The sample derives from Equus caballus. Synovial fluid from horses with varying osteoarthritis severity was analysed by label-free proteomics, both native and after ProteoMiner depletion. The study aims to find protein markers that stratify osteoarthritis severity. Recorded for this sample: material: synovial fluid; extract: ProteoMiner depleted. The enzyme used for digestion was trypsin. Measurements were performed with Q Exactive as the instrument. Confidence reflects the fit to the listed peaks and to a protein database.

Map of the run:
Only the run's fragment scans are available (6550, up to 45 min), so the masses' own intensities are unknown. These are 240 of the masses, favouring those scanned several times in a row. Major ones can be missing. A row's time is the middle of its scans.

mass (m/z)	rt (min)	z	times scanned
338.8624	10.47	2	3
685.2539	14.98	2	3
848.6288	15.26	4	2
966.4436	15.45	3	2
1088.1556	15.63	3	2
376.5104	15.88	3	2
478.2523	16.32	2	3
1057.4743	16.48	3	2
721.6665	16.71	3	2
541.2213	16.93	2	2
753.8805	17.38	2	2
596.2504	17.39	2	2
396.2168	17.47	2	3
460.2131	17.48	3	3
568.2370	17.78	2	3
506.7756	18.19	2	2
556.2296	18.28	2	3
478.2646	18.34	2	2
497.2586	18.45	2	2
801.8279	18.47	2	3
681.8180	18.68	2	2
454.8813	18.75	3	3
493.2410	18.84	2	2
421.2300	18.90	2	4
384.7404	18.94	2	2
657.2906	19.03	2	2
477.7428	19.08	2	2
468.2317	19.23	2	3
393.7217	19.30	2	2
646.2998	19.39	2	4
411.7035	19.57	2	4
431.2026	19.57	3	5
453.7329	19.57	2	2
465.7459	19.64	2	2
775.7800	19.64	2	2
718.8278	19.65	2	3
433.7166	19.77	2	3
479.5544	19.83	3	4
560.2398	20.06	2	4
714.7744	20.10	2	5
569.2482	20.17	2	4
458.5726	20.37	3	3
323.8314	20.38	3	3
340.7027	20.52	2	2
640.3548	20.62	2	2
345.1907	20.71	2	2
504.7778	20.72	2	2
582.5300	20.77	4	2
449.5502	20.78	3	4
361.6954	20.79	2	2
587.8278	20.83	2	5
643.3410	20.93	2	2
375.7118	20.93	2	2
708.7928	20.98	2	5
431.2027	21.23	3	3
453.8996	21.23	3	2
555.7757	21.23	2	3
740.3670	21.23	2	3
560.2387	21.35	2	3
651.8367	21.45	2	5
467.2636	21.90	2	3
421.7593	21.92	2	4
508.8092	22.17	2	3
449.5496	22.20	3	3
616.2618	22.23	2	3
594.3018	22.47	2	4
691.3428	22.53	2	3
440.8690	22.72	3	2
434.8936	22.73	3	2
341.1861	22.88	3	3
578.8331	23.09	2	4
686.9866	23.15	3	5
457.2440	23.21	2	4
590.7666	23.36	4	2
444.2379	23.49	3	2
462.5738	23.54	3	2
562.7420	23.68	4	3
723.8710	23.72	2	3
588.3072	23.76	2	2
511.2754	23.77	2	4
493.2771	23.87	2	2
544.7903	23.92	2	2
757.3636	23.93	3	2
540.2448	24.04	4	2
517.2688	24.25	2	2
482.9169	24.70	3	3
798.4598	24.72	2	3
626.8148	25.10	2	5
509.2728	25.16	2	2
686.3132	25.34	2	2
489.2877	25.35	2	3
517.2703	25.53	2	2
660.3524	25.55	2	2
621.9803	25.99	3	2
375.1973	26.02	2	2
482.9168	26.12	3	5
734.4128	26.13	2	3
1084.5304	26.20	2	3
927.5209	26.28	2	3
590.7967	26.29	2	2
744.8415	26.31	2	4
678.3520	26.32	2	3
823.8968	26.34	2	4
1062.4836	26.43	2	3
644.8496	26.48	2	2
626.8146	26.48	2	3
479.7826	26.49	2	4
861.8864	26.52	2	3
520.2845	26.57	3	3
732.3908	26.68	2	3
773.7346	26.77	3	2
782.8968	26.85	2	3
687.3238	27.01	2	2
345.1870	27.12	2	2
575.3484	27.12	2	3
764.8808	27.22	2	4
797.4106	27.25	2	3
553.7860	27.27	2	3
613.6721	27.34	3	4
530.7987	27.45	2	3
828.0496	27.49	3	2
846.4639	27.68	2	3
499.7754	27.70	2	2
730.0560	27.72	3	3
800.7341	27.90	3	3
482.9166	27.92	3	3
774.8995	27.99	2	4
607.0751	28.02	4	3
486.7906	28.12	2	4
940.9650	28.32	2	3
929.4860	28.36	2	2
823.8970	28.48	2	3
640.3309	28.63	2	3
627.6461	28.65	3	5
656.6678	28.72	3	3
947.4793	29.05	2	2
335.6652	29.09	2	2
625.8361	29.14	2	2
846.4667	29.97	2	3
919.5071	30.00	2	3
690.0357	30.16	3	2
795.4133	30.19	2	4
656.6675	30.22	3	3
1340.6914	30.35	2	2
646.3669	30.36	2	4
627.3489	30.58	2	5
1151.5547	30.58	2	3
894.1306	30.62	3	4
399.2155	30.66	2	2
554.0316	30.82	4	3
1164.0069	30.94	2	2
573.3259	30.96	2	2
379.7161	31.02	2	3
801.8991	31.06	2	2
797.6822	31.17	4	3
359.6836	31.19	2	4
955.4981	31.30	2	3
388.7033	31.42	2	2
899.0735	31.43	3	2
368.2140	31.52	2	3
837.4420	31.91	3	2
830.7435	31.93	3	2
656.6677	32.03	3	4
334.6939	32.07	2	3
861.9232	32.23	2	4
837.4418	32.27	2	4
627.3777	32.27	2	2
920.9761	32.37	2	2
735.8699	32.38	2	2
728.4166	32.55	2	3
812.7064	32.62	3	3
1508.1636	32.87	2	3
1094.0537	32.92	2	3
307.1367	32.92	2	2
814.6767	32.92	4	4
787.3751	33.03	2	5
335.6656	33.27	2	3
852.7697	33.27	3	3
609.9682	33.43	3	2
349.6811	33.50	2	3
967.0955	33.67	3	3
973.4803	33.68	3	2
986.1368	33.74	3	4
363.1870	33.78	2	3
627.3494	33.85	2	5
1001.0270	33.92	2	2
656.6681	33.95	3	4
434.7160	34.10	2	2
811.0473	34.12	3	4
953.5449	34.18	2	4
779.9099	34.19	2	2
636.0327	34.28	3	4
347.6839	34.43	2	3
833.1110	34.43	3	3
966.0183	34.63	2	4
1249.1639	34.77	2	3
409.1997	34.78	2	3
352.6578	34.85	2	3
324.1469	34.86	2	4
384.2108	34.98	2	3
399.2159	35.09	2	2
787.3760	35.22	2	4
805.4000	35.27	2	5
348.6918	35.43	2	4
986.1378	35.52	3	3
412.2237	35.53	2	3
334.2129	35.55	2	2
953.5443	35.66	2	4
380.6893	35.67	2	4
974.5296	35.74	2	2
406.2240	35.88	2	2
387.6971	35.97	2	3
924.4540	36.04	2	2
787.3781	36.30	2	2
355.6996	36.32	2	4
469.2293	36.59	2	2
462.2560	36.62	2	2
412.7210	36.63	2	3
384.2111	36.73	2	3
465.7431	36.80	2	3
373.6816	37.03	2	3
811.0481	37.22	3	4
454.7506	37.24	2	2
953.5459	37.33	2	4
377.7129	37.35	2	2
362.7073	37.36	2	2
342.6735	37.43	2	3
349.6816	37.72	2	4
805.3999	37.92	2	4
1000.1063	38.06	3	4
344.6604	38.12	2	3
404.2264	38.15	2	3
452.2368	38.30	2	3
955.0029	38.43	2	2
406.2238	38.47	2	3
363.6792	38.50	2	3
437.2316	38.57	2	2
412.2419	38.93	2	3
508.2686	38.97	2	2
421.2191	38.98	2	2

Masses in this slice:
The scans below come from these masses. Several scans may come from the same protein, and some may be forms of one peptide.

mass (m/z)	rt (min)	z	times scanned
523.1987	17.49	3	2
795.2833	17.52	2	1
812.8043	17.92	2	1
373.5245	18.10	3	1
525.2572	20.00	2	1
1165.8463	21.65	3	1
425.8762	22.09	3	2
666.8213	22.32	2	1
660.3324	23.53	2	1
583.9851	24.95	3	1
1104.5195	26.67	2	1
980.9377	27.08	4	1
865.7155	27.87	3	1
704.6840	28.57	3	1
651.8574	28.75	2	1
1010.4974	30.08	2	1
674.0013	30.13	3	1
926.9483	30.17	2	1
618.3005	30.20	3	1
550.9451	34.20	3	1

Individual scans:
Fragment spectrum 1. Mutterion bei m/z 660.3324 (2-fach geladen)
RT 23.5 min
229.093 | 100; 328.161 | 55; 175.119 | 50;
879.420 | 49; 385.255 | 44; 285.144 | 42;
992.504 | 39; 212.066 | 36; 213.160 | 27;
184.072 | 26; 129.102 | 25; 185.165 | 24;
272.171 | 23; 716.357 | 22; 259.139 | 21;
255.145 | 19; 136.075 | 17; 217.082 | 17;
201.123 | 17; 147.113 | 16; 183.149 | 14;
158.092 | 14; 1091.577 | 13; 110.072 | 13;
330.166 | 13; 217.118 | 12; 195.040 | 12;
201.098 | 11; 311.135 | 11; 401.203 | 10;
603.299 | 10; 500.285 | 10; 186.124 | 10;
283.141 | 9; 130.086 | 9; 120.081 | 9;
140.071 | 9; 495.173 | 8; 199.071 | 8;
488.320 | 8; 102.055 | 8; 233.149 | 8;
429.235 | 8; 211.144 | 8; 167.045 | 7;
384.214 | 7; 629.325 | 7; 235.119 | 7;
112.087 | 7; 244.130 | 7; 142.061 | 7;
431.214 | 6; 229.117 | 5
Identified fragments: y1 +R 175.119, y2 +P 272.171, y3 +L 385.255, y4 +D 500.285, y5 +E 629.325, y6 +S 716.357, y7 +Y 879.420, y8 +I 992.504, y9 +V 1091.577, b2 +NN 229.093, b3 +V 328.161, y1-NH3 158.092, y2-NH3 255.145, b2-NH3 212.066, b3-NH3 311.135, a2 201.098, int LP-CO 183.149, int VI-CO 185.165, int SE-H2O 199.071, int DL-CO 201.123, int LP 211.144, int VI 213.160, int SE 217.082, int DL 229.117, int YSED 495.173, imm E 102.055, imm R-NH3 112.087, imm Y 136.075
Possible peptides:
#1 NNVIYSEDLPR	0.99

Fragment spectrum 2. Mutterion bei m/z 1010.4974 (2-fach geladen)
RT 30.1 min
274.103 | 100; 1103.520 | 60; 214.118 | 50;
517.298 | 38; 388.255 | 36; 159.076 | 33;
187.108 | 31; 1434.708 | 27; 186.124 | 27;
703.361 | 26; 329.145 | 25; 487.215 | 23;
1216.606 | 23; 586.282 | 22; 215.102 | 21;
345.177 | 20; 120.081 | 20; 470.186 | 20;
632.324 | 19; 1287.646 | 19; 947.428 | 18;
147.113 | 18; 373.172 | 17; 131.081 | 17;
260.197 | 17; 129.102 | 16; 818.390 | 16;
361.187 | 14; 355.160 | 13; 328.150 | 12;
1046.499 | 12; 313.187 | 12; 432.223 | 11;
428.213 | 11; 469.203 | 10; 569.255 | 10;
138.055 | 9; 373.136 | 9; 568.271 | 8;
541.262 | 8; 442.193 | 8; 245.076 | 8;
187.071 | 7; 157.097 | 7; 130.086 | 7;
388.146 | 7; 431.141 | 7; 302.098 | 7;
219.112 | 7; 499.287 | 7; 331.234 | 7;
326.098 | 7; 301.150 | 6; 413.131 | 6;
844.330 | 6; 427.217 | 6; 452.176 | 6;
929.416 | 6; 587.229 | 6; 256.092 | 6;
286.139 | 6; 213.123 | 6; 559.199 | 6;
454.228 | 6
Identified fragments: y1 +K 147.113, y2 +L 260.197, y3 +A 331.234, y4 +G 388.255, y5 +E 517.298, y6 +D 632.324, y7 +A 703.361, y8 +D 818.390, y9 +E 947.428, y10 +V 1046.499, y11 +G 1103.520, y12 +I 1216.606, y13 +A 1287.646, y14 +F 1434.708, b2 +SA 159.076, b3 +D 274.103, b4 +V 373.172, b5 +N 487.215, b6 +V 586.282, y1-H2O 129.102, y1-NH3 130.086, y5-H2O 499.287, y9-H2O 929.416, b3-H2O 256.092, b4-H2O 355.160, b5-H2O 469.203, b5-NH3 470.186, b6-H2O 568.271, b6-NH3 569.255, a2 131.081, a4 345.177, int GV 157.097, int VN-CO 186.124, int AD 187.071, int DV-CO 187.108, int VN 214.118, int DV 215.102, int FA 219.112, int ED 245.076, int ADV 286.139, int DAD 302.098, int VNV 313.187, int DVN 329.145, int NVF 361.187, int ADEG 373.136, int DVNV 428.213, int EDAD 431.141, int NVFA 432.223, imm F 120.081
Possible peptides:
#1 SADVNVFAIGVEDADEGALK	0.99

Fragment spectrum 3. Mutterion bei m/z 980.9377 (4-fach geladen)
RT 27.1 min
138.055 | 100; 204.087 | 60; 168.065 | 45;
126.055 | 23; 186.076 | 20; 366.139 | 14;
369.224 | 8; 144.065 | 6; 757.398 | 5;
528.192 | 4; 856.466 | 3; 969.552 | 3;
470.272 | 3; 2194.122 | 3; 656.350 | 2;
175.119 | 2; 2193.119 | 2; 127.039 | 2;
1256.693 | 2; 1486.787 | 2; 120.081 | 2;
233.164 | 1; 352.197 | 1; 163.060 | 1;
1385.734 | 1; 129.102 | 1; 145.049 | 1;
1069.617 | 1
Identified fragments: no ion series assigned
Possible peptides: not identified

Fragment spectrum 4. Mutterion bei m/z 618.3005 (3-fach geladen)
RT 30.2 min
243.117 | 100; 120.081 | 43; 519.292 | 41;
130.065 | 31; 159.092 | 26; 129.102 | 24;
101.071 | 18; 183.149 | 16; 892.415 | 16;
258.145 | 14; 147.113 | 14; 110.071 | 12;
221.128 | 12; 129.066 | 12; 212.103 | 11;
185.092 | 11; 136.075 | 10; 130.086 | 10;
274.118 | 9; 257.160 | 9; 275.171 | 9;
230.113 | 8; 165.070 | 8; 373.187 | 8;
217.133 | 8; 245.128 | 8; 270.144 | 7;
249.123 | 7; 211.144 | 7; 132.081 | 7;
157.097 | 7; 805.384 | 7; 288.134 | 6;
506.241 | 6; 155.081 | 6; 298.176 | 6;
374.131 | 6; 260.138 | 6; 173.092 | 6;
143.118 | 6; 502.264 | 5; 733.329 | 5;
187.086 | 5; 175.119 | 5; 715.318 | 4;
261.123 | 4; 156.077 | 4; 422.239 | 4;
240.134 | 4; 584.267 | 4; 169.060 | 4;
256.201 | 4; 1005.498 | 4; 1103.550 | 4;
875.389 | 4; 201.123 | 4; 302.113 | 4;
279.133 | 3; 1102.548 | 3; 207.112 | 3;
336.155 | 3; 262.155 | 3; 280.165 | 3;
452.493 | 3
Identified fragments: y1 +K 147.113, y2 +Q 275.171, y3 +F 422.239, y4 +P 519.292, y7 +GND 805.384, y8 +S 892.415, y9 +L 1005.498, y10 +P 1102.548, b2 +GA 129.066, b3 +T 230.113, y1-H2O 129.102, y1-NH3 130.086, y2-H2O 257.160, y2-NH3 258.145, y4-NH3 502.264, y8-NH3 875.389, b3-H2O 212.103, b7-H2O 733.329, a2 101.071, int SPL-H2O 280.165, int SPL 298.176, int PFQ 373.187, int SGND 374.131, int PLSGND 584.267, imm F 120.081, imm W 159.092, y10 13C 1103.550
Possible peptides:
#1 GATFTWSPLSGNDPFQK	0.99

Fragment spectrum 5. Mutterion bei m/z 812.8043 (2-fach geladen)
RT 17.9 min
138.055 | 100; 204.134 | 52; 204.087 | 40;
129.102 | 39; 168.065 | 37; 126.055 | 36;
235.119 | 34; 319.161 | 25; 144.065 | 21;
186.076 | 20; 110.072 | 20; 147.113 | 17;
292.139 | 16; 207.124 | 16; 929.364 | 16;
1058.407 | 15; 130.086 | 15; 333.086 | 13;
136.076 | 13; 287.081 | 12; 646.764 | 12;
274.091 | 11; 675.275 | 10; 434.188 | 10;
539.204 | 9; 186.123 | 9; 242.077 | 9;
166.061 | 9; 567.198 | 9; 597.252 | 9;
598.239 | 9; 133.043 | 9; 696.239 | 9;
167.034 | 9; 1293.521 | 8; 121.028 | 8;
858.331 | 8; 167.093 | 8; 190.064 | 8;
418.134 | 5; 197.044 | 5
Identified fragments: y1 +K 147.113, y2 +G 204.134, y3 +D 319.161, y4 +D 434.188, y5 +Y 597.252, y7 +TC[Carbamidomethyl] 858.331, y8 +A 929.364, y9 +E 1058.407, y10++ +H 598.239, y11++ +P 646.764, b2 +[Carbamidomethyl]-C[Carbamidomethyl]D 333.086, b4 +PH 567.198, b5 +E 696.239, y1-H2O 129.102, y1-NH3 130.086, y2-H2O 186.123, a1 190.064, a4 539.204, imm H 110.072, imm C(cam) 133.043, imm Y 136.076
Possible peptides:
#1 [Carbamidomethyl]-C[Carbamidomethyl]DPHEATC[Carbamidomethyl]YDDGK	0.65
#2 C[Carbamidomethyl]D[Carbamidomethyl]PHEATC[Carbamidomethyl]YDDGK	0.10
These differ only in where the modification sits.

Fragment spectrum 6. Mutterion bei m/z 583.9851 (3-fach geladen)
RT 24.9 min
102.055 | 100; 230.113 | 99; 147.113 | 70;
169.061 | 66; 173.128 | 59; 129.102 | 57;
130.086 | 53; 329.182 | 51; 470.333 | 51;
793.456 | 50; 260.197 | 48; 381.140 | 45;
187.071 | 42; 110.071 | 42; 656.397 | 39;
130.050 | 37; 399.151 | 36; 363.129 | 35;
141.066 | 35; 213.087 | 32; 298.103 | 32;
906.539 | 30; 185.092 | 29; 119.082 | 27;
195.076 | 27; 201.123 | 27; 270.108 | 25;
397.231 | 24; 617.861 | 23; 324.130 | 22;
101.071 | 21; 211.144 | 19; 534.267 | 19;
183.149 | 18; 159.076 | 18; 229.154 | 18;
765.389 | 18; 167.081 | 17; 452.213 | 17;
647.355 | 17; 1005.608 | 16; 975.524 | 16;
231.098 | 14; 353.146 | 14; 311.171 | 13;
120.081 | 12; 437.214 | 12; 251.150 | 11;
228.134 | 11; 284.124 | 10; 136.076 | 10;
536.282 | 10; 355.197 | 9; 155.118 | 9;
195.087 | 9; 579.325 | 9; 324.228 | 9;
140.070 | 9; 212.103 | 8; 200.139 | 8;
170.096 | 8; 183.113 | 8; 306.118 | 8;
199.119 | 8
Identified fragments: y1 +K 147.113, y2 +I 260.197, y4 +PI 470.333, y6 +GE 656.397, y7 +H 793.456, y7++ 397.231, y8 +I 906.539, y9 +V 1005.608, y11++ +TQ 617.861, b2 +EG 187.071, y1-H2O 129.102, y1-NH3 130.086, b2-H2O 169.061, b3-H2O 298.103, b4-H2O 399.151, a1 102.055, a2 159.076, int TV-CO 173.128, int TV-H2O 183.113, int PI-CO 183.149, int HG 195.087, int QV-CO 200.139, int TV 201.123, int PI 211.144, int TQ-H2O 212.103, int ET-H2O 213.087, int QV 228.134, int TQ 230.113, int ET 231.098, int IH 251.150, int GEP 284.124, int HGE-H2O 306.118, int VTQ-H2O 311.171, int HGE 324.130, int PII 324.228, int VTQ 329.182, int IHGE 437.214, imm Q 101.071, imm H 110.071
Possible peptides:
#1 EGETVTQVIHGEPIIK	0.99

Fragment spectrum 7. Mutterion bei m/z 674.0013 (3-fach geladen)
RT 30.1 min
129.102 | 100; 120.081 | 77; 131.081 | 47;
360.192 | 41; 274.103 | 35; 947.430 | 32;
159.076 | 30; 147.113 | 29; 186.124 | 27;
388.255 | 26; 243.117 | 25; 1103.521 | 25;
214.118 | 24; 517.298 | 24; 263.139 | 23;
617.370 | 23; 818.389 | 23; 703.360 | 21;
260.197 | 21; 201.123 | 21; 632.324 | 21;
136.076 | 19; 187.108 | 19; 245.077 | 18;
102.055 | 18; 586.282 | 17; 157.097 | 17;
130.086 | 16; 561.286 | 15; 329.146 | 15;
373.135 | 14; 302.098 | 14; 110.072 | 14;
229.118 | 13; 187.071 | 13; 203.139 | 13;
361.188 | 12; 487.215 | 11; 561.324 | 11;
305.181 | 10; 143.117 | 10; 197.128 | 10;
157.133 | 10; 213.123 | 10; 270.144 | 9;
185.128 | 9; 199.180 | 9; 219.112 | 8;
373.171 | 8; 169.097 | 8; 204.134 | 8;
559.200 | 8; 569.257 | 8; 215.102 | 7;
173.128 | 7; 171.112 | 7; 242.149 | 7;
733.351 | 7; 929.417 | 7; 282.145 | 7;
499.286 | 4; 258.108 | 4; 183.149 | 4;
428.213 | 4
The same neutral mass as scan 2, in a different charge state and at about the same time. Shared peaks include scan 2's y2, y4, y5, y6, y7, y8, y9 and y11.
Identified fragments: y1 +K 147.113, y2 +L 260.197, y4 +GA 388.255, y5 +E 517.298, y6 +D 632.324, y7 +A 703.360, y8 +D 818.389, y9 +E 947.430, y11 +GV 1103.521, b2 +SA 159.076, b3 +D 274.103, b4 +V 373.171, b5 +N 487.215, b6 +V 586.282, b7 +F 733.351, y1-H2O 129.102, y1-NH3 130.086, y5-H2O 499.286, y9-H2O 929.417, b6-NH3 569.257, a2 131.081, int IG-CO 143.117, int GV 157.097, int AI-CO 157.133, int IG 171.112, int AI 185.128, int VN-CO 186.124, int AD 187.071, int DV-CO 187.108, int VE-CO 201.123, int VN 214.118, int DV 215.102, int FA 219.112, int VE 229.118, int AIG 242.149, int ED 245.077, int EGA 258.108, int DAD 302.098, int DVN 329.146, int NVF 361.188, int ADEG 373.135, int DVNV 428.213, imm E 102.055, imm F 120.081
Possible peptides:
#1 SADVNVFAIGVEDADEGALK	0.99

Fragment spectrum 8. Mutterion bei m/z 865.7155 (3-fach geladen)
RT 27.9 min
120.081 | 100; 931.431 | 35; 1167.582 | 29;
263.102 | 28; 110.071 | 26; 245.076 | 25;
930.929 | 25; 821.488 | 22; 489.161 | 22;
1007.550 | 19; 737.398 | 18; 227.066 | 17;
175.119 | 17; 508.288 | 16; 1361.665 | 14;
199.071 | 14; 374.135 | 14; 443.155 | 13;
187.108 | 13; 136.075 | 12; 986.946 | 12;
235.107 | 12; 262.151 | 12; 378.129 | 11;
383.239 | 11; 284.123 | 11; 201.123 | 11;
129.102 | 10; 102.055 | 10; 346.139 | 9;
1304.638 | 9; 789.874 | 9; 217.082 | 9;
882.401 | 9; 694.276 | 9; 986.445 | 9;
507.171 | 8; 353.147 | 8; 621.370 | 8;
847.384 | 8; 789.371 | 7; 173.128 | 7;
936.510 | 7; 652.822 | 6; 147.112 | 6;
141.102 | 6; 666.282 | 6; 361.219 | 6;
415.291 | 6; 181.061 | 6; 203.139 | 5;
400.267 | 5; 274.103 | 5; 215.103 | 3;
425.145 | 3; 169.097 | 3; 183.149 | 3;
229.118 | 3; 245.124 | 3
Identified fragments: y1 +R 175.119, y2 +S 262.151, y3 +V 361.219, y4 +F 508.288, y5 +I 621.370, y7 +SL 821.488, y8 +D 936.510, y9 +A 1007.550, y10 +C[Carbamidomethyl] 1167.582, y11 +H 1304.638, y11++ 652.822, y12 +G 1361.665, y14++ +SE 789.371, y16++ +AD 882.401, y17++ +P 930.929, b2 +ED 245.076, b4 +FD 507.171, y2-NH3 245.124, y18-H2O++ 986.445, y18-NH3++ 986.946, b2-H2O 227.066, b3-H2O 374.135, b4-H2O 489.161, a1 102.055, a2 217.082, int PA-CO 141.102, int PA 169.097, int SL-CO 173.128, int VS 187.108, int SL 201.123, int DV 215.103, int VE 229.118, int DF-CO 235.107, int DF 263.102, int ADS 274.103, int PAD 284.123, int DFD 378.129, imm H 110.071, imm F 120.081, y14++ 13C 789.874, y17++ 13C 931.431
Possible peptides:
#1 EDFDVEPADSEGHC[Carbamidomethyl]ADSLIFVSR	0.99

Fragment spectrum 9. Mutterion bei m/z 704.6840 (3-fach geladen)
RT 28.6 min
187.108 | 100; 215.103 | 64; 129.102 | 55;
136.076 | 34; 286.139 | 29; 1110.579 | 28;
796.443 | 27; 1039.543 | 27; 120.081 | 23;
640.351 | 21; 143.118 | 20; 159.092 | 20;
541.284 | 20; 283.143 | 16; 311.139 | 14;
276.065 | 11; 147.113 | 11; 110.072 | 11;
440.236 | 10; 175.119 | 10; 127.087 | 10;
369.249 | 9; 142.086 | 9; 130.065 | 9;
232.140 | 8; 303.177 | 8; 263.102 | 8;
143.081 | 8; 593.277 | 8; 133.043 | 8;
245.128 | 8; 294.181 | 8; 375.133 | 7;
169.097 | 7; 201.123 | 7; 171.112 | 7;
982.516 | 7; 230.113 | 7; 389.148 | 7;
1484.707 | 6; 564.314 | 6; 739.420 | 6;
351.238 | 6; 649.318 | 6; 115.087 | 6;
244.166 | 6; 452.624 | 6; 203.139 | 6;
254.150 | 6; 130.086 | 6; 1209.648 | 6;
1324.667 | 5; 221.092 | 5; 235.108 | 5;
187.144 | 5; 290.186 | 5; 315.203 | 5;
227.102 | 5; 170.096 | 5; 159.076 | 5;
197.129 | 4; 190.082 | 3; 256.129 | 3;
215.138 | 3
Identified fragments: y1 +R 175.119, y2 +G 232.140, y3 +A 303.177, y4 +H 440.236, y5 +T 541.284, y6 +V 640.351, y7 +V 739.420, y8 +G 796.443, y9 +W 982.516, y10 +G 1039.543, y11 +A 1110.579, y12 +V 1209.648, y13 +D 1324.667, y14 +C[Carbamidomethyl] 1484.707, b2 +DV 215.103, b3 +A 286.139, a2 187.108, int AA-CO 115.087, int AA 143.081, int VA-CO 143.118, int GT 159.076, int VA 171.112, int TL-CO 187.144, int TL-H2O 197.129, int VT 201.123, int TL 215.138, int AGT 230.113, int C[Carbamidomethyl]D 276.065, int C[Carbamidomethyl]DV 375.133, int LC[Carbamidomethyl]D 389.148, imm H 110.072, imm C(cam) 133.043, imm W 159.092
Possible peptides:
#1 DVAAGTLC[Carbamidomethyl]DVAGWGVVTHAGR	0.99

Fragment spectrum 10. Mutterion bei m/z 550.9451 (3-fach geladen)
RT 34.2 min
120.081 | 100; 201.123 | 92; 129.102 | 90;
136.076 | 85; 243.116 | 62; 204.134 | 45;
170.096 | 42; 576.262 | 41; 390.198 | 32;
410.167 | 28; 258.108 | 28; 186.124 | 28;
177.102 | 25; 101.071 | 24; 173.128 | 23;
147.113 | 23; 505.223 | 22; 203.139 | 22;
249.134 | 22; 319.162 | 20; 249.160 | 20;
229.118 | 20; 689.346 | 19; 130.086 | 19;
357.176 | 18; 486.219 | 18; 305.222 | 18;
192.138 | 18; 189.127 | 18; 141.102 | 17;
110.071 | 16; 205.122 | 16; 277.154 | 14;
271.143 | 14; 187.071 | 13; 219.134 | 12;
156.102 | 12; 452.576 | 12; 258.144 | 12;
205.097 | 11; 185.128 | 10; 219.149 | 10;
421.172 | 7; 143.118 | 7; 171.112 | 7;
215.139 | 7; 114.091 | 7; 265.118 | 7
Identified fragments: y1 +K 147.113, y2 +G 204.134, y3 +D 319.162, y4 +A 390.198, y5 +D 505.223, y6 +A 576.262, y7 +L 689.346, b2 +DI 229.118, b3 +Q 357.176, b4 +E 486.219, y1-H2O 129.102, y1-NH3 130.086, y2-H2O 186.124, a2 201.123, int ADA 258.108, int QEY 421.172, imm Q 101.071, imm Y 136.076
Possible peptides:
#1 DIQEYLSILADADGK	0.99

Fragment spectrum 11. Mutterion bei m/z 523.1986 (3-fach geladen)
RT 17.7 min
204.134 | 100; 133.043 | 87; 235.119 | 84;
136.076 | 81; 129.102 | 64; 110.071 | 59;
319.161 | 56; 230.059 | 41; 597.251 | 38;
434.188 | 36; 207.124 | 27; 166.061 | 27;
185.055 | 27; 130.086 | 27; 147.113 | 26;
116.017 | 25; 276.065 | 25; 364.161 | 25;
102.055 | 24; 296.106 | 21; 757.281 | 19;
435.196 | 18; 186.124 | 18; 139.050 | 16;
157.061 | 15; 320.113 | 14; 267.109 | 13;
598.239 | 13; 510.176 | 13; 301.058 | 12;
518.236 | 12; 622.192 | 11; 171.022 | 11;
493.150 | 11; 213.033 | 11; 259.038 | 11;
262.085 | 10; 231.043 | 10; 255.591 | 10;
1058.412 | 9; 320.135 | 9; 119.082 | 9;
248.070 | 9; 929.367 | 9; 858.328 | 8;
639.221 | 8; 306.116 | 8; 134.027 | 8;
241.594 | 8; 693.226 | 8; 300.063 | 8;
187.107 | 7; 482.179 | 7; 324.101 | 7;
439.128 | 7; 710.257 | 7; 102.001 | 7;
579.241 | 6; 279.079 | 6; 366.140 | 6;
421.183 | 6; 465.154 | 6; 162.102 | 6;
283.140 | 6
Identified fragments: y1 +K 147.113, y2 +G 204.134, y3 +D 319.161, y4 +D 434.188, y5 +Y 597.251, y6 +C[Carbamidomethyl] 757.281, y7 +T 858.328, y8 +A 929.367, y9 +E 1058.412, y10++ +H 598.239, b2 +C[Carbamidomethyl]D 276.065, b4 +PH 510.176, b4++ 255.591, b5 +E 639.221, b5++ 320.113, b6 +A 710.257, y1-H2O 129.102, y1-NH3 130.086, y2-H2O 186.124, y2-NH3 187.107, y5-H2O 579.241, a1 133.043, a2 248.070, a4 482.179, int PH-CO 207.124, int PH 235.119, int TC[Carbamidomethyl] 262.085, int HE 267.109, int C[Carbamidomethyl]Y-CO 296.106, int C[Carbamidomethyl]Y 324.101, int PHE 364.161, int PHEA 435.196, int C[Carbamidomethyl]YD 439.128, imm E 102.055, imm H 110.071, imm Y 136.076
Possible peptides:
#1 C[Carbamidomethyl]DPHEATC[Carbamidomethyl]YDDGK	0.99

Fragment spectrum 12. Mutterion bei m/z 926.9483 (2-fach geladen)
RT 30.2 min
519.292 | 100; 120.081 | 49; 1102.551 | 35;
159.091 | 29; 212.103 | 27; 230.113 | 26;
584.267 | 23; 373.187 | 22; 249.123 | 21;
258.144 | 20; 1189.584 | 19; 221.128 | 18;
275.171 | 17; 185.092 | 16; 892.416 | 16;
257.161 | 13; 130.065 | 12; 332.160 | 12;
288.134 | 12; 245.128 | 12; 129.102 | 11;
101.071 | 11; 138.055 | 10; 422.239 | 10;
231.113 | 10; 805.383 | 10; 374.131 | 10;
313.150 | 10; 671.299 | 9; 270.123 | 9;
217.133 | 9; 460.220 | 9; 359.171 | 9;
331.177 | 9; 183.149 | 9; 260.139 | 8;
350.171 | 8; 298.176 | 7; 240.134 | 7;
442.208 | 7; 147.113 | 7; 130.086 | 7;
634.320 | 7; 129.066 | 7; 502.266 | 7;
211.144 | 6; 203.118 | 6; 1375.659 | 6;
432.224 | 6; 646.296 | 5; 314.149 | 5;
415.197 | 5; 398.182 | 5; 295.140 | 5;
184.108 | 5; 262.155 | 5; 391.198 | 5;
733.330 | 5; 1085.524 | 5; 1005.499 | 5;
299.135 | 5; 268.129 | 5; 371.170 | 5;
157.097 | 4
The same neutral mass as scan 4, at another charge and at about the same time. The peaks in common include scan 4's y1, y2, y3, y4, y7, y8, y9 and y10.
Identified fragments: y1 +K 147.113, y2 +Q 275.171, y3 +F 422.239, y4 +P 519.292, y5 +D 634.320, y7 +GN 805.383, y8 +S 892.416, y9 +L 1005.499, y10 +P 1102.551, y11 +S 1189.584, y12 +W 1375.659, b2 +GA 129.066, b3 +T 230.113, y1-H2O 129.102, y1-NH3 130.086, y2-H2O 257.161, y2-NH3 258.144, y4-NH3 502.266, y10-NH3 1085.524, b3-H2O 212.103, b4-H2O 359.171, b5-H2O 460.220, b6-H2O 646.296, b7-H2O 733.330, a2 101.071, int SP-CO 157.097, int PL-CO 183.149, int SP 185.092, int PL 211.144, int PF-CO 217.133, int TF-CO 221.128, int TF-H2O 231.113, int PF 245.128, int TF 249.123, int TW-CO 260.139, int TW-H2O 270.123, int TW 288.134, int SPL 298.176, int TFT-H2O 332.160, int TFT 350.171, int WSP 371.170, int PFQ 373.187, int SGND 374.131, int PLSGND 584.267, imm F 120.081, imm W 159.091
Possible peptides:
#1 GATFTWSPLSGNDPFQK	0.99

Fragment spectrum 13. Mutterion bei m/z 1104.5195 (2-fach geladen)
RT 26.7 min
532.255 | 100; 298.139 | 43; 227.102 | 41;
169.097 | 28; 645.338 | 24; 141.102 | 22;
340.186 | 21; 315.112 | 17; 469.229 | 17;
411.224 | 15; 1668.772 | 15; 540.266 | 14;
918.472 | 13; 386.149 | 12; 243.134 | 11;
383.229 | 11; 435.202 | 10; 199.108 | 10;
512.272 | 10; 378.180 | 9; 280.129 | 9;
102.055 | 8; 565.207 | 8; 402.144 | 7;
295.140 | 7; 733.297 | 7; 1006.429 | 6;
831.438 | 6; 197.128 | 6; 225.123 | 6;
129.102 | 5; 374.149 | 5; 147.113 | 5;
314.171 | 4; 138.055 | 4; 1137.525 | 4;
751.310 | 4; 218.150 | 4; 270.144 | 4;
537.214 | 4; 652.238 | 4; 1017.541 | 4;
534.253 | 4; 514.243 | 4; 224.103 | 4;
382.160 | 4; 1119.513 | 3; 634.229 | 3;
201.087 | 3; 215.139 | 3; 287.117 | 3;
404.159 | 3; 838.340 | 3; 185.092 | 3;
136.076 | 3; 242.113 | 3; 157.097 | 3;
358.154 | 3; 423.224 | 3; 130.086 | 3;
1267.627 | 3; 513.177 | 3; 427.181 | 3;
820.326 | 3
Identified fragments: y1 +K 147.113, y2 +A 218.150, y3 +C[Carbamidomethyl] 378.180, y4 +G 435.202, y5 +P 532.255, y6 +L 645.338, y8 +SV 831.438, y9 +S 918.472, y10 +V 1017.541, y12 +YS 1267.627, y16 1668.772, b2 +AP 169.097, b3 +E 298.139, b4 +L 411.224, b5 +E 540.266, y1-H2O 129.102, y1-NH3 130.086, b3-H2O 280.129, a2 141.102, a3 270.144, a4 383.229, a5 512.272, int PS-CO 157.097, int PS 185.092, int PE-CO 199.108, int EL-CO 215.139, int PSG-H2O 224.103, int EL-H2O 225.123, int PE 227.102, int PSG 242.113, int EL 243.134, int PGC[Carbamidomethyl] 315.112, int PEL 340.186, int PGC[Carbamidomethyl]A 386.149, int PSGC[Carbamidomethyl] 402.144, int PELE 469.229, int PSGC[Carbamidomethyl]Y 565.207, int PSGC[Carbamidomethyl]YS 652.238, imm E 102.055, imm Y 136.076
Possible peptides:
#1 APELEPSGC[Carbamidomethyl]YSVSSVLPGC[Carbamidomethyl]AK	0.99

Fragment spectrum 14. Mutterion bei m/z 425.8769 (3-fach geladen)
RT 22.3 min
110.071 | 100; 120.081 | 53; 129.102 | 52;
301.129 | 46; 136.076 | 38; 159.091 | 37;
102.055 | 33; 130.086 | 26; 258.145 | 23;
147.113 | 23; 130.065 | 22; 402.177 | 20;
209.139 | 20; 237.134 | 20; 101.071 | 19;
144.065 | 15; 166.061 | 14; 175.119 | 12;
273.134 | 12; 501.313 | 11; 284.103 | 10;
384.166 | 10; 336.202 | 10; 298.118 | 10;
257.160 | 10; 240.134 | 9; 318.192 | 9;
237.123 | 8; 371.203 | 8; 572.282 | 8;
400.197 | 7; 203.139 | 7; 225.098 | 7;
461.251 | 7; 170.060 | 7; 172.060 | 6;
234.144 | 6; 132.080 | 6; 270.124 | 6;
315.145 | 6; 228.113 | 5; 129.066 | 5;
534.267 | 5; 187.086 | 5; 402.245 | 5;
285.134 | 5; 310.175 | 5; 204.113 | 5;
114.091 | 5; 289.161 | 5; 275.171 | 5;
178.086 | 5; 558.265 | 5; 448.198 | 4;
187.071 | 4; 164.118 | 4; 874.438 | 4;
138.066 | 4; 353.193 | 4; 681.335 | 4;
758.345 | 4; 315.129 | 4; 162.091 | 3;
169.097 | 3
Identified fragments: y1 +K 147.113, y2 +Q 275.171, y3 +W 461.251, y7 874.438, b3 +TYH 402.177, b5 +VG 558.265, y1-H2O 129.102, y1-NH3 130.086, y2-H2O 257.160, y2-NH3 258.145, y4-NH3 572.282, y6-NH3 758.345, b3-H2O 384.166, a2 237.123, int GEQ 315.129, int YHV 400.197, imm Q 101.071, imm E 102.055, imm H 110.071, imm Y 136.076, imm W 159.091
Possible peptides:
#1 TYHVGEQWQK	0.99

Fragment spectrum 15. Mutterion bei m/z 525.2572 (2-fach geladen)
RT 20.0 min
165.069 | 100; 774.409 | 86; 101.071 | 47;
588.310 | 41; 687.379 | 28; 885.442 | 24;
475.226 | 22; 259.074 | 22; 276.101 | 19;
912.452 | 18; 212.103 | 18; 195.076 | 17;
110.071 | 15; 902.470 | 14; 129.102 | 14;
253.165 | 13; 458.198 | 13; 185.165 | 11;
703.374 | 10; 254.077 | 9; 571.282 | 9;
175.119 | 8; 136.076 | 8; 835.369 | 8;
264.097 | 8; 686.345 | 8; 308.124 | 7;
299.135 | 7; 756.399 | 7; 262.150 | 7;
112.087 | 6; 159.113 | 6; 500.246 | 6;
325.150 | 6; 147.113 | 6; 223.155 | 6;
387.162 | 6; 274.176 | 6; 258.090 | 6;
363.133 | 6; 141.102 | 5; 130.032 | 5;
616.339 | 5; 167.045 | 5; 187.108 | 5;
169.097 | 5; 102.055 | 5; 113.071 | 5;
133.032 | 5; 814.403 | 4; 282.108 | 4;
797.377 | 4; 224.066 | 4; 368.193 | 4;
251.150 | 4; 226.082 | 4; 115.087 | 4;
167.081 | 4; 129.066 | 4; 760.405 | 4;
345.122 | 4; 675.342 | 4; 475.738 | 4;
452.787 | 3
Identified fragments: y4 475.226, y5 +L 588.310, y6 +V 687.379, y7 +S 774.409, y8 +Q 902.470, b2 +M[Oxidation]Q 276.101, b3 +S 363.133, y4-NH3 458.198, y5-NH3 571.282, y7-H2O 756.399, y8-NH3 885.442, b2-CH4SO 212.103, b2-H2O 258.090, b2-NH3 259.074, b3-CH4SO 299.135, b3-H2O 345.122, imm Q 101.071, imm R-NH3 112.087
Possible peptides:
#1 M[Oxidation]QSVLRDNA	0.99

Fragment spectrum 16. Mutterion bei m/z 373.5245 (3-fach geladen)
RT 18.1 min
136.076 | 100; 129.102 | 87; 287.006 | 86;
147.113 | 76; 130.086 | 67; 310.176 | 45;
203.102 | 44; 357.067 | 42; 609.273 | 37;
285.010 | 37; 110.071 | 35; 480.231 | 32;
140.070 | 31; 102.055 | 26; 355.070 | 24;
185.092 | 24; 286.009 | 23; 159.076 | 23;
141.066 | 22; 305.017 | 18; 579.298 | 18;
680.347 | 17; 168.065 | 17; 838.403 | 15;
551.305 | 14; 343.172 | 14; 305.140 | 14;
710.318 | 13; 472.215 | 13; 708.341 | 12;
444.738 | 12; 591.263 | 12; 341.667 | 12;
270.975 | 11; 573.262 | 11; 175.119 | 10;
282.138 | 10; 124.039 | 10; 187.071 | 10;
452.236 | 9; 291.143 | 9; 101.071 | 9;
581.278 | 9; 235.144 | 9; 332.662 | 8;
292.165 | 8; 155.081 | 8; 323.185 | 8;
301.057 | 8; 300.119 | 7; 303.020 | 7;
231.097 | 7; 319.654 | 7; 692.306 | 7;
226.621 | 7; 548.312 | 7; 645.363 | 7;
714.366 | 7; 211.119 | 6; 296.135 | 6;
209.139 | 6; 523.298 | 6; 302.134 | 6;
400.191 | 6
Identified fragments: y1 +K 147.113, y2 +Y 310.176, y7++ 444.738, b2 +TE 231.097, b3 +A 302.134, b5 +RD 573.262, b6 +H 710.318, y1-H2O 129.102, y1-NH3 130.086, y2-H2O 292.165, b6-H2O 692.306, a2 203.102, int ARD 343.172, int EARD 472.215, int ARDH 480.231, imm E 102.055, imm H 110.071, imm Y 136.076
Possible peptides:
#1 TEARDHVYK	0.99

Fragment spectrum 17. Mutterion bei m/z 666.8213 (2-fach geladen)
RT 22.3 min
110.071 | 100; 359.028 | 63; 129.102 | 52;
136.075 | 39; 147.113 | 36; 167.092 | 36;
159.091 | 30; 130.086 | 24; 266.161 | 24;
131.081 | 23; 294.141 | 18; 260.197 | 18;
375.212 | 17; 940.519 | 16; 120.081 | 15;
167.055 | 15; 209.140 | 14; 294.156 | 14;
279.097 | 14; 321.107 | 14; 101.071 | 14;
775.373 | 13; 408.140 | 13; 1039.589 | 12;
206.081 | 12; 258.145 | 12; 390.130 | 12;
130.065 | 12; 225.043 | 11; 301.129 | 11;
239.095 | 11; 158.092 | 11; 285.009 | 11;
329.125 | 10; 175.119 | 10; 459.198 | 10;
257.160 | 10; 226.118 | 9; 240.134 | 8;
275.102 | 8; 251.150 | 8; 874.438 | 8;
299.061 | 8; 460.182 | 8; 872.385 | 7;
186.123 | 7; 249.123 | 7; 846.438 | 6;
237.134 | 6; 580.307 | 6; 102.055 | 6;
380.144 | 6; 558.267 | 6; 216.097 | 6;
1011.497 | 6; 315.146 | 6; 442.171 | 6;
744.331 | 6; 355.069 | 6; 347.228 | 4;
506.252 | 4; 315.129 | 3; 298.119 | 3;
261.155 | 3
Identified fragments: y1 +K 147.113, y6 775.373, y7 +V 874.438, y8 +H 1011.497, y8++ 506.252, b3 +[Carbamidomethyl]-TYH 459.198, b4 +V 558.267, b6 +GE 744.331, b7 +Q 872.385, y1-H2O 129.102, y1-NH3 130.086, y2-H2O 257.160, y2-NH3 258.145, a1 131.081, a2 294.141, int HVG 294.156, int GEQ 315.129, imm Q 101.071, imm E 102.055, imm H 110.071, imm Y 136.075, imm W 159.091
Possible peptides:
#1 [Carbamidomethyl]-TYHVGEQWQK	0.30

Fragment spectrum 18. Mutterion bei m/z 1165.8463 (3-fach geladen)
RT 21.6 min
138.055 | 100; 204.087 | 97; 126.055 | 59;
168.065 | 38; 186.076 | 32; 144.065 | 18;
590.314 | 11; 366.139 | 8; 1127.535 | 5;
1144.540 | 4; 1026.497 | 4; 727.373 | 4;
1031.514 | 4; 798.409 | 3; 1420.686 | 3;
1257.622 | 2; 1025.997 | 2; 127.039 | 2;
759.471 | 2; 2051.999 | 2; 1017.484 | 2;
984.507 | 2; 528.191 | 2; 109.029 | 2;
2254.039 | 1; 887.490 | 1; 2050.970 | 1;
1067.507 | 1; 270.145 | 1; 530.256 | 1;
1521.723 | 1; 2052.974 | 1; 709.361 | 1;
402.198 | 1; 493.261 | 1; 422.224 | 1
Identified fragments: no ion series assigned
Possible peptides: no confident match

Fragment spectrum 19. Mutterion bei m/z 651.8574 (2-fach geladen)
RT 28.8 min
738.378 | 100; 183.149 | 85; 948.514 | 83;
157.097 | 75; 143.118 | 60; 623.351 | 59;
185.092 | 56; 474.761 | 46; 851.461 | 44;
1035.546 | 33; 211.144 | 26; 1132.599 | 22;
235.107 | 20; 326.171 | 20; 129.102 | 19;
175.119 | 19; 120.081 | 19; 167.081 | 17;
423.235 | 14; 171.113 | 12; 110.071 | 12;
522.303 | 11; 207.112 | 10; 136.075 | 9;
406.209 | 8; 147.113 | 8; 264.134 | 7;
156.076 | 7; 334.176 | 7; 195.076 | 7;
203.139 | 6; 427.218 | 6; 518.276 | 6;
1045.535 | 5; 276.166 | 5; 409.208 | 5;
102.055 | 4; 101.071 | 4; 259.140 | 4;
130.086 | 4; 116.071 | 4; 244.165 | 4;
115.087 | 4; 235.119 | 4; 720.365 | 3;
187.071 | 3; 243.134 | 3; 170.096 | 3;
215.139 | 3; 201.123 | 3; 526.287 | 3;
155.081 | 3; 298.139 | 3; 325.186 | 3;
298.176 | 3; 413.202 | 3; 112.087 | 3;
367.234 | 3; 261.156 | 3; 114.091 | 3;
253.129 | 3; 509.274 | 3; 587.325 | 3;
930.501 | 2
Identified fragments: y1 +R 175.119, y2 +T 276.166, y3 +F 423.235, y4 +V 522.303, y5 +T 623.351, y6 +D 738.378, y7 +I 851.461, y8 +P 948.514, y8++ 474.761, y9 +S 1035.546, y9++ 518.276, y10 +P 1132.599, b2 +GI 171.113, y2-NH3 259.140, y3-NH3 406.209, y6-H2O 720.365, y8-H2O 930.501, y9-H2O++ 509.274, a2 143.118, int PS-CO 157.097, int PS-H2O 167.081, int IP-CO 183.149, int PS 185.092, int TV 201.123, int IP 211.144, int IPS 298.176, int PID 326.171, int SPID 413.202, int PIDT 427.218, int PIDTV 526.287, imm R-NH3 112.087, imm F 120.081
Possible peptides:
#1 GIPSPIDTVFTR	0.99

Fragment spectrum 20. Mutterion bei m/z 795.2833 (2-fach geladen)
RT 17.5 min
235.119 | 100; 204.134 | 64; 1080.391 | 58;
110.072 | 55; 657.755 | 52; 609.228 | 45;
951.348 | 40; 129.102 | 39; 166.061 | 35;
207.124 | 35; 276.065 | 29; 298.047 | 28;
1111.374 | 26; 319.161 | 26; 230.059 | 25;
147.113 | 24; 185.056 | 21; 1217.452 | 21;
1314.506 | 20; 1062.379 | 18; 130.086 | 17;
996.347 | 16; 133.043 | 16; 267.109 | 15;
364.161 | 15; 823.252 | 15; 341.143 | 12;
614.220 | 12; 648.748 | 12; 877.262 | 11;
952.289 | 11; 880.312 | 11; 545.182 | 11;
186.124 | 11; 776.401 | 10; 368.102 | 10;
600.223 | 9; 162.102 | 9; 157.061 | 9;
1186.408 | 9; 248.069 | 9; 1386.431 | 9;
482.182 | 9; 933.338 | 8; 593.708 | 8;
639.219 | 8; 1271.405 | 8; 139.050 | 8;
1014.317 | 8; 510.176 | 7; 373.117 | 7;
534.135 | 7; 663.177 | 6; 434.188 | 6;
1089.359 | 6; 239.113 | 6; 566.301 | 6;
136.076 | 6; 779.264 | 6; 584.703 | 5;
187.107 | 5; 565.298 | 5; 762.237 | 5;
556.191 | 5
Compared with scan 11, the neutral mass is about 21.98 Da heavier. Shared peaks include scan 11's b2, b4, b5, y1, y2 and y3. Shifted by that mass, divided by the ion's charge: that scan's y6 to 779.264, y7 to 880.312, y8 to 951.348, y9 to 1080.391, y10++ to 609.228.
Identified fragments: y1 +K 147.113, y2 +G 204.134, y3 +D 319.161, y6 +C[Carbamidomethyl]YD[Cation:Na] 779.264, y7 +T 880.312, y8 +A 951.348, y9 +E 1080.391, y10 +H 1217.452, y10++ 609.228, y11 +P 1314.506, y11++ 657.755, b2 +C[Carbamidomethyl]D 276.065, b3 +P 373.117, b4 +H 510.176, b5 +E 639.219, b10 1271.405, b11 +D 1386.431, y1-H2O 129.102, y1-NH3 130.086, y2-H2O 186.124, y2-NH3 187.107, y6-NH3 762.237, y8-H2O 933.338, y9-H2O 1062.379, y10-H2O++ 600.223, y11-H2O++ 648.748, a1 133.043, a2 248.069, a4 482.182, int PH-CO 207.124, int PH 235.119, int HE-CO 239.113, int HE 267.109, int PHE 364.161, imm H 110.072, imm Y 136.076
Possible peptides:
#1 C[Carbamidomethyl]DPHEATC[Carbamidomethyl]YDDGK with a sodium ion in place of a proton (+21.982 Da) (unlocalised)	0.90

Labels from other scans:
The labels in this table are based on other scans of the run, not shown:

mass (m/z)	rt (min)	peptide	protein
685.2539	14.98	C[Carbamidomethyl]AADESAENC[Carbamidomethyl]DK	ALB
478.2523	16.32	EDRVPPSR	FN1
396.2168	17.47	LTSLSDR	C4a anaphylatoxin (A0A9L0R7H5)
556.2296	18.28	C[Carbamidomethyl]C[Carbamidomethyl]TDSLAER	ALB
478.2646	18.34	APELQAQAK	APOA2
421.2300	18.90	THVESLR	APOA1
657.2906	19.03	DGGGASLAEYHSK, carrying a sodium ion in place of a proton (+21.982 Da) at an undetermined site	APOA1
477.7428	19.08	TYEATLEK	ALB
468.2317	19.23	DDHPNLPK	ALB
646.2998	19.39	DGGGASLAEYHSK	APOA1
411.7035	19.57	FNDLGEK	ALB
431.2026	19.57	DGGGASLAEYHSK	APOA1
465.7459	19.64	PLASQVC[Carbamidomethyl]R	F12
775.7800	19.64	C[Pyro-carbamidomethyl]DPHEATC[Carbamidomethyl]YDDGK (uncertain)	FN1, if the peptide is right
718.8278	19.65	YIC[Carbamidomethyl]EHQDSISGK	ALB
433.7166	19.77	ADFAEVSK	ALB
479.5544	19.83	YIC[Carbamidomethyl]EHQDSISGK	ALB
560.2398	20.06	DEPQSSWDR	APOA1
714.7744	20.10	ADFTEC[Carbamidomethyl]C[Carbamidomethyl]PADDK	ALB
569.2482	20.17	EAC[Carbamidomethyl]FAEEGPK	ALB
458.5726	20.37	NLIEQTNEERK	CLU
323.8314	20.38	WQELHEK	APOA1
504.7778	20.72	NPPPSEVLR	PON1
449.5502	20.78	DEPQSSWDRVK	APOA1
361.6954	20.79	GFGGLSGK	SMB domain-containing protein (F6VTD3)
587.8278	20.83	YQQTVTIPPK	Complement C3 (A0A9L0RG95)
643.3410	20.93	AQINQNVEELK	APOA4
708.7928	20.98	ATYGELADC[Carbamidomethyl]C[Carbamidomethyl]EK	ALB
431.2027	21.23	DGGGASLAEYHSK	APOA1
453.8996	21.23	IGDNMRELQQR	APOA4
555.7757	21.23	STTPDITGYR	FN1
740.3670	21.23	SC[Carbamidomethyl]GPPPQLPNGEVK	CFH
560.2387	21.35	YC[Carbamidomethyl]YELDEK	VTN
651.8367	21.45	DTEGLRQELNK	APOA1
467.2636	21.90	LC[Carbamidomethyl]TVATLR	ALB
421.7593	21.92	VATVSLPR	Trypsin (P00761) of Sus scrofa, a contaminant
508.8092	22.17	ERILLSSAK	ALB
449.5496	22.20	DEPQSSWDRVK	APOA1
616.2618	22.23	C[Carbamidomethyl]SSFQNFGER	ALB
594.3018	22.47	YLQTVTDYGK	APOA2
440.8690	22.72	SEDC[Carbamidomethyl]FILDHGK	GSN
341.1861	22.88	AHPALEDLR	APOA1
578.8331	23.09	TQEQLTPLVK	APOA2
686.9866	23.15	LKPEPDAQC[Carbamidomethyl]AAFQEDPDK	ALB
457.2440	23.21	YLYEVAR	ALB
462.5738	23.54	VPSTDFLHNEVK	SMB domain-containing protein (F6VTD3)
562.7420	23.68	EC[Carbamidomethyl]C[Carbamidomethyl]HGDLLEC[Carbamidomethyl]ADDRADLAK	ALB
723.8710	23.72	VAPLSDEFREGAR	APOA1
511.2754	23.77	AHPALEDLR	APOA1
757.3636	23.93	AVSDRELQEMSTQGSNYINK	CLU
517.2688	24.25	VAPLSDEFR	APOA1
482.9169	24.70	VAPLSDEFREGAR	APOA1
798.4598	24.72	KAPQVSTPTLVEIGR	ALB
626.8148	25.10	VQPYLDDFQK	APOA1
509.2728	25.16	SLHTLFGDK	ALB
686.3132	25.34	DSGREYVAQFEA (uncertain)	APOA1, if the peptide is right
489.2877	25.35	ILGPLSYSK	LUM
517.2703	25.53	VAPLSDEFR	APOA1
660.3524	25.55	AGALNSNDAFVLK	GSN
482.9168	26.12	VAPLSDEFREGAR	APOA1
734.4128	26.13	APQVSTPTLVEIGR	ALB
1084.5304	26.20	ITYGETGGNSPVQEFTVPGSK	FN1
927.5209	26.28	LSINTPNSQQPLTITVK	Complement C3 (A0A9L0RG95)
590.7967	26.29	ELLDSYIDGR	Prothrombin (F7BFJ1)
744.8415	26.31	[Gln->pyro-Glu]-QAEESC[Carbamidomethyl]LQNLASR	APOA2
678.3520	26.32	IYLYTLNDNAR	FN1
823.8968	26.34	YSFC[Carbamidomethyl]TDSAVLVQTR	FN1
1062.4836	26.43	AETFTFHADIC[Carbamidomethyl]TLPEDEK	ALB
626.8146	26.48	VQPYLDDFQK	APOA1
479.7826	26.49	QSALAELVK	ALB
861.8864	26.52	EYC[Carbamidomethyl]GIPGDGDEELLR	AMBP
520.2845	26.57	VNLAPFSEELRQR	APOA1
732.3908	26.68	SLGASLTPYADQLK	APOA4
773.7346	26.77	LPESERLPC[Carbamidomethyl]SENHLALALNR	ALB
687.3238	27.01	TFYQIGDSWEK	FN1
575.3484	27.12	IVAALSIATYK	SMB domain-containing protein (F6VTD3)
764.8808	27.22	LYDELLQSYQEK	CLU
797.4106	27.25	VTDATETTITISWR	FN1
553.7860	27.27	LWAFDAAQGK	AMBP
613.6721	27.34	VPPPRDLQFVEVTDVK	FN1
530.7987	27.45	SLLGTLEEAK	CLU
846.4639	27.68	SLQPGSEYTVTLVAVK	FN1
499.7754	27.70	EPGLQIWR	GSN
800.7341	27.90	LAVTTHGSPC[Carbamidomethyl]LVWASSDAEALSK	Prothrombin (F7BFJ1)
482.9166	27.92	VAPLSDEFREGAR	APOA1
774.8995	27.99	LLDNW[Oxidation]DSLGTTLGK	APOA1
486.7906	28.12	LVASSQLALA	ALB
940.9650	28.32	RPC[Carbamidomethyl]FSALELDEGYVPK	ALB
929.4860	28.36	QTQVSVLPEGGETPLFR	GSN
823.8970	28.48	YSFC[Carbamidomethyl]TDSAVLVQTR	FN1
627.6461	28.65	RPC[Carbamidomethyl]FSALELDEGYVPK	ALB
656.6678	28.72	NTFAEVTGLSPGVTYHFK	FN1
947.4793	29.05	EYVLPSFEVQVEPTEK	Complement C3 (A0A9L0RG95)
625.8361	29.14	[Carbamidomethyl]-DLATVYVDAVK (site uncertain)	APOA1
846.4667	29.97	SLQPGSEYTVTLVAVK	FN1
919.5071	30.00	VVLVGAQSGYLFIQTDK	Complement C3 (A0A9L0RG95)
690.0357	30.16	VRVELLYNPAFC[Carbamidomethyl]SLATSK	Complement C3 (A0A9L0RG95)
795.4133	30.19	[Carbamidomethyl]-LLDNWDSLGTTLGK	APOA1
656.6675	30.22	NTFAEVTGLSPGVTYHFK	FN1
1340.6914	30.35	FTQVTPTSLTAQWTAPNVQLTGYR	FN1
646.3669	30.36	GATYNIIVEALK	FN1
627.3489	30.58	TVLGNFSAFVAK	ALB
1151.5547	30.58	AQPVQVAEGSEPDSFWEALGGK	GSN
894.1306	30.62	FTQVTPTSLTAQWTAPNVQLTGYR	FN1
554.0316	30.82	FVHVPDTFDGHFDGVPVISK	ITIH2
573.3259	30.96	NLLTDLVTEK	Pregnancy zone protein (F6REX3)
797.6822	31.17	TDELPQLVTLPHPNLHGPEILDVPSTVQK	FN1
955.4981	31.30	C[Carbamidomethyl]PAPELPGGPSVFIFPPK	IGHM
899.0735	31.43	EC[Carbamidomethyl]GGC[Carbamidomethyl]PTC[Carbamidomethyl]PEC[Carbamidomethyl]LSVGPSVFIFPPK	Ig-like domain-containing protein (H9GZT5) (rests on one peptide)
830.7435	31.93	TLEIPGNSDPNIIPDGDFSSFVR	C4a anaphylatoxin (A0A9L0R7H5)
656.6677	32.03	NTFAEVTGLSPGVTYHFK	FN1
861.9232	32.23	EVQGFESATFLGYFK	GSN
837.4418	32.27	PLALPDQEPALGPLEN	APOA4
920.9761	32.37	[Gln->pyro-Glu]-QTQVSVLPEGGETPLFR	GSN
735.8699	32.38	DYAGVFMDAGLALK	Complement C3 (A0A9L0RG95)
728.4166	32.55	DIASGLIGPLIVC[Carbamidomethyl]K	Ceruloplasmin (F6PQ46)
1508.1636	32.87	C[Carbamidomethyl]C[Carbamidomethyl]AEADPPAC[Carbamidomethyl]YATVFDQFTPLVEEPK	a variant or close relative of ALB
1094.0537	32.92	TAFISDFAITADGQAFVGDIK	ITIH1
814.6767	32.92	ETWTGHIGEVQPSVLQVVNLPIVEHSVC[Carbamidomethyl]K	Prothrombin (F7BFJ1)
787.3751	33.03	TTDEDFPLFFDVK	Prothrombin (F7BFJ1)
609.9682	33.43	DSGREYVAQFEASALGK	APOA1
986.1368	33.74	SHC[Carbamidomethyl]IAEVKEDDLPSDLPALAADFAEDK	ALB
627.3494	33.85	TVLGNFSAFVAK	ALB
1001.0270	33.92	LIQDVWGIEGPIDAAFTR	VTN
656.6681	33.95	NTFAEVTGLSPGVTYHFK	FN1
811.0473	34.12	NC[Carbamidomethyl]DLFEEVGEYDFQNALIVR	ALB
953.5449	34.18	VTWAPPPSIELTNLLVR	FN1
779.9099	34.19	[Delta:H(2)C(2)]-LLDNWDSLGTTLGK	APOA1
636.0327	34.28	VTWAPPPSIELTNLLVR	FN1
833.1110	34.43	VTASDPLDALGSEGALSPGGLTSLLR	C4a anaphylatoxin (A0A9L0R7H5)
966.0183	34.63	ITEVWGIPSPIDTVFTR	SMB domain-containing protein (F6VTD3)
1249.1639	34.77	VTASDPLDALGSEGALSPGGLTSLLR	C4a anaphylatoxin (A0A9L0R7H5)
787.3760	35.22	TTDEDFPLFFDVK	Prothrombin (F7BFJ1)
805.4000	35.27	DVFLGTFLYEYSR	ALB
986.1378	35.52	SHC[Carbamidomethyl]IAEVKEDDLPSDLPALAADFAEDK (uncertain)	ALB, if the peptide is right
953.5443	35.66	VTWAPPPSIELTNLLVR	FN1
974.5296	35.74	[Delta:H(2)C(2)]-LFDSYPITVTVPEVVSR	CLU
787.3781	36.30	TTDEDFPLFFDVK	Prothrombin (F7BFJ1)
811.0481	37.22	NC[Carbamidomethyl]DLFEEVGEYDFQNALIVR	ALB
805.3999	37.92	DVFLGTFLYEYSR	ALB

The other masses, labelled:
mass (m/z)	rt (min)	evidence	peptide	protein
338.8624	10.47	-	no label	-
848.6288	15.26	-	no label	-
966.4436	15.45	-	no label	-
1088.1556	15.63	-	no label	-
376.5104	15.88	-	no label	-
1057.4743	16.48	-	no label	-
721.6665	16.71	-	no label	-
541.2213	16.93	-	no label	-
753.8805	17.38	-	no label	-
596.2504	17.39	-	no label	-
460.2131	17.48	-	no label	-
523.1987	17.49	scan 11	C[Carbamidomethyl]DPHEATC[Carbamidomethyl]YDDGK	FN1
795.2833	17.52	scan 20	C[Carbamidomethyl]DPHEATC[Carbamidomethyl]YDDGK with a sodium ion in place of a proton (+21.982 Da) (unlocalised)	FN1
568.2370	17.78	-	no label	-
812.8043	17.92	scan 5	[Carbamidomethyl]-C[Carbamidomethyl]DPHEATC[Carbamidomethyl]YDDGK (uncertain)	FN1, if the peptide is right
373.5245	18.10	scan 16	TEARDHVYK	C1S
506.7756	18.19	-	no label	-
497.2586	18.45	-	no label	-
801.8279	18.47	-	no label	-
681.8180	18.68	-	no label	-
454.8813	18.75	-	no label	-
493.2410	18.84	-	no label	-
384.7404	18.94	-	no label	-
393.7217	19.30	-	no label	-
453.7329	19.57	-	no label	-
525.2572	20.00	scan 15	M[Oxidation]QSVLRDNA	APOA4
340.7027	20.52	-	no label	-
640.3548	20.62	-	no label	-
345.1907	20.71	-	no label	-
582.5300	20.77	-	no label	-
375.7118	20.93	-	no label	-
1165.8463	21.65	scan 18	no label	-
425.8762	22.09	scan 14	TYHVGEQWQK	FN1
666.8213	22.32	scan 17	[Carbamidomethyl]-TYHVGEQWQK (only a guess)	FN1, if the peptide is right
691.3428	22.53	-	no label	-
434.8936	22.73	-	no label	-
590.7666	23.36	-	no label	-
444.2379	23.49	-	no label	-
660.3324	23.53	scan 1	NNVIYSEDLPR	PROS1
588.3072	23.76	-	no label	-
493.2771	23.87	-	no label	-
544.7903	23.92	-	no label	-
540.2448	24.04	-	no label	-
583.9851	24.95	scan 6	EGETVTQVIHGEPIIK	POSTN
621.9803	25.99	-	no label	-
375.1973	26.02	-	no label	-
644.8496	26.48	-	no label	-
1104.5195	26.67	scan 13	APELEPSGC[Carbamidomethyl]YSVSSVLPGC[Carbamidomethyl]AK	Ig-like domain-containing protein (H9GZV1)
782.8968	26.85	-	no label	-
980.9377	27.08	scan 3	no label	-
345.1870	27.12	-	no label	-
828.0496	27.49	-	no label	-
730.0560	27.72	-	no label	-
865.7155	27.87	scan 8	EDFDVEPADSEGHC[Carbamidomethyl]ADSLIFVSR	C1S
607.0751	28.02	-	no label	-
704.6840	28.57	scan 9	DVAAGTLC[Carbamidomethyl]DVAGWGVVTHAGR	Complement factor D (A0A3Q2LBP6)
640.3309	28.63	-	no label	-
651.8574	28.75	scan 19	GIPSPIDTVFTR	SMB domain-containing protein (F6VTD3)
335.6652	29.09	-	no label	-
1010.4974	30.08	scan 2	SADVNVFAIGVEDADEGALK	COL6A3
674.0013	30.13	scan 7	SADVNVFAIGVEDADEGALK	COL6A3
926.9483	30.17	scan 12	GATFTWSPLSGNDPFQK	Ig-like domain-containing protein (H9GZV1)
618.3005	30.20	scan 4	GATFTWSPLSGNDPFQK	Ig-like domain-containing protein (H9GZV1)
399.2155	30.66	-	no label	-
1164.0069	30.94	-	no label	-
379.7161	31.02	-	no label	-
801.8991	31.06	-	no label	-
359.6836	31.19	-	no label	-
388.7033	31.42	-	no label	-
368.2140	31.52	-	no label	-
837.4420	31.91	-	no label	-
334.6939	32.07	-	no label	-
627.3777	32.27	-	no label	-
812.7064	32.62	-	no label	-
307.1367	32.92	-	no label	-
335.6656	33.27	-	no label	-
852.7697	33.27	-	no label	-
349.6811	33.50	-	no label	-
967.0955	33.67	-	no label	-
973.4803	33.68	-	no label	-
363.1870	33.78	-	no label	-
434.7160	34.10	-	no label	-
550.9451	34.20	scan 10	DIQEYLSILADADGK	APOB
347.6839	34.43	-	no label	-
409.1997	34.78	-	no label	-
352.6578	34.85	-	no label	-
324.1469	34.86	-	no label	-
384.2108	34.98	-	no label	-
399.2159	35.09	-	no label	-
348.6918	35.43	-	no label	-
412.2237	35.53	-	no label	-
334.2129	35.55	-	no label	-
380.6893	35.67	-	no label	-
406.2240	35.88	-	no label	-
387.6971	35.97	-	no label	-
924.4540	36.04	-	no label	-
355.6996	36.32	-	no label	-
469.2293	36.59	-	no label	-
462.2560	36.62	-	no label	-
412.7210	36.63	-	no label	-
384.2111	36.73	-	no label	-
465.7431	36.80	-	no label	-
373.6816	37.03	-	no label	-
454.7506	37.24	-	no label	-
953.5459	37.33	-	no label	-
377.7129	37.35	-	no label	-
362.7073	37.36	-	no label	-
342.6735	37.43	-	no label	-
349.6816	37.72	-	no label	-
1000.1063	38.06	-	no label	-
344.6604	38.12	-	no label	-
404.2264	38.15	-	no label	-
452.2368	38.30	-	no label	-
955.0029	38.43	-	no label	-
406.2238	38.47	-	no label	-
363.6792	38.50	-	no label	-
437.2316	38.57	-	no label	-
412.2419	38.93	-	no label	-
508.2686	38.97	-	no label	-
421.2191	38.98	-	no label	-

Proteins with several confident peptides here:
- Scans 4, 12 and 13: 2 peptides of Ig-like domain-containing protein (H9GZV1). These scans cover residues 165-202 of its 362 residues.
- Scans 8 and 16: 2 peptides of Complement C1s subcomponent (C1S, A0A9L0SXE9). These scans cover residues 242-264 and 594-602 of its 710 residues.
- Scans 11, 14 and 20: 2 peptides of Fibronectin (FN1, Q28377). These scans cover residues 2379-2401 of its 2477 residues. Scans 5 and 17 may belong here too.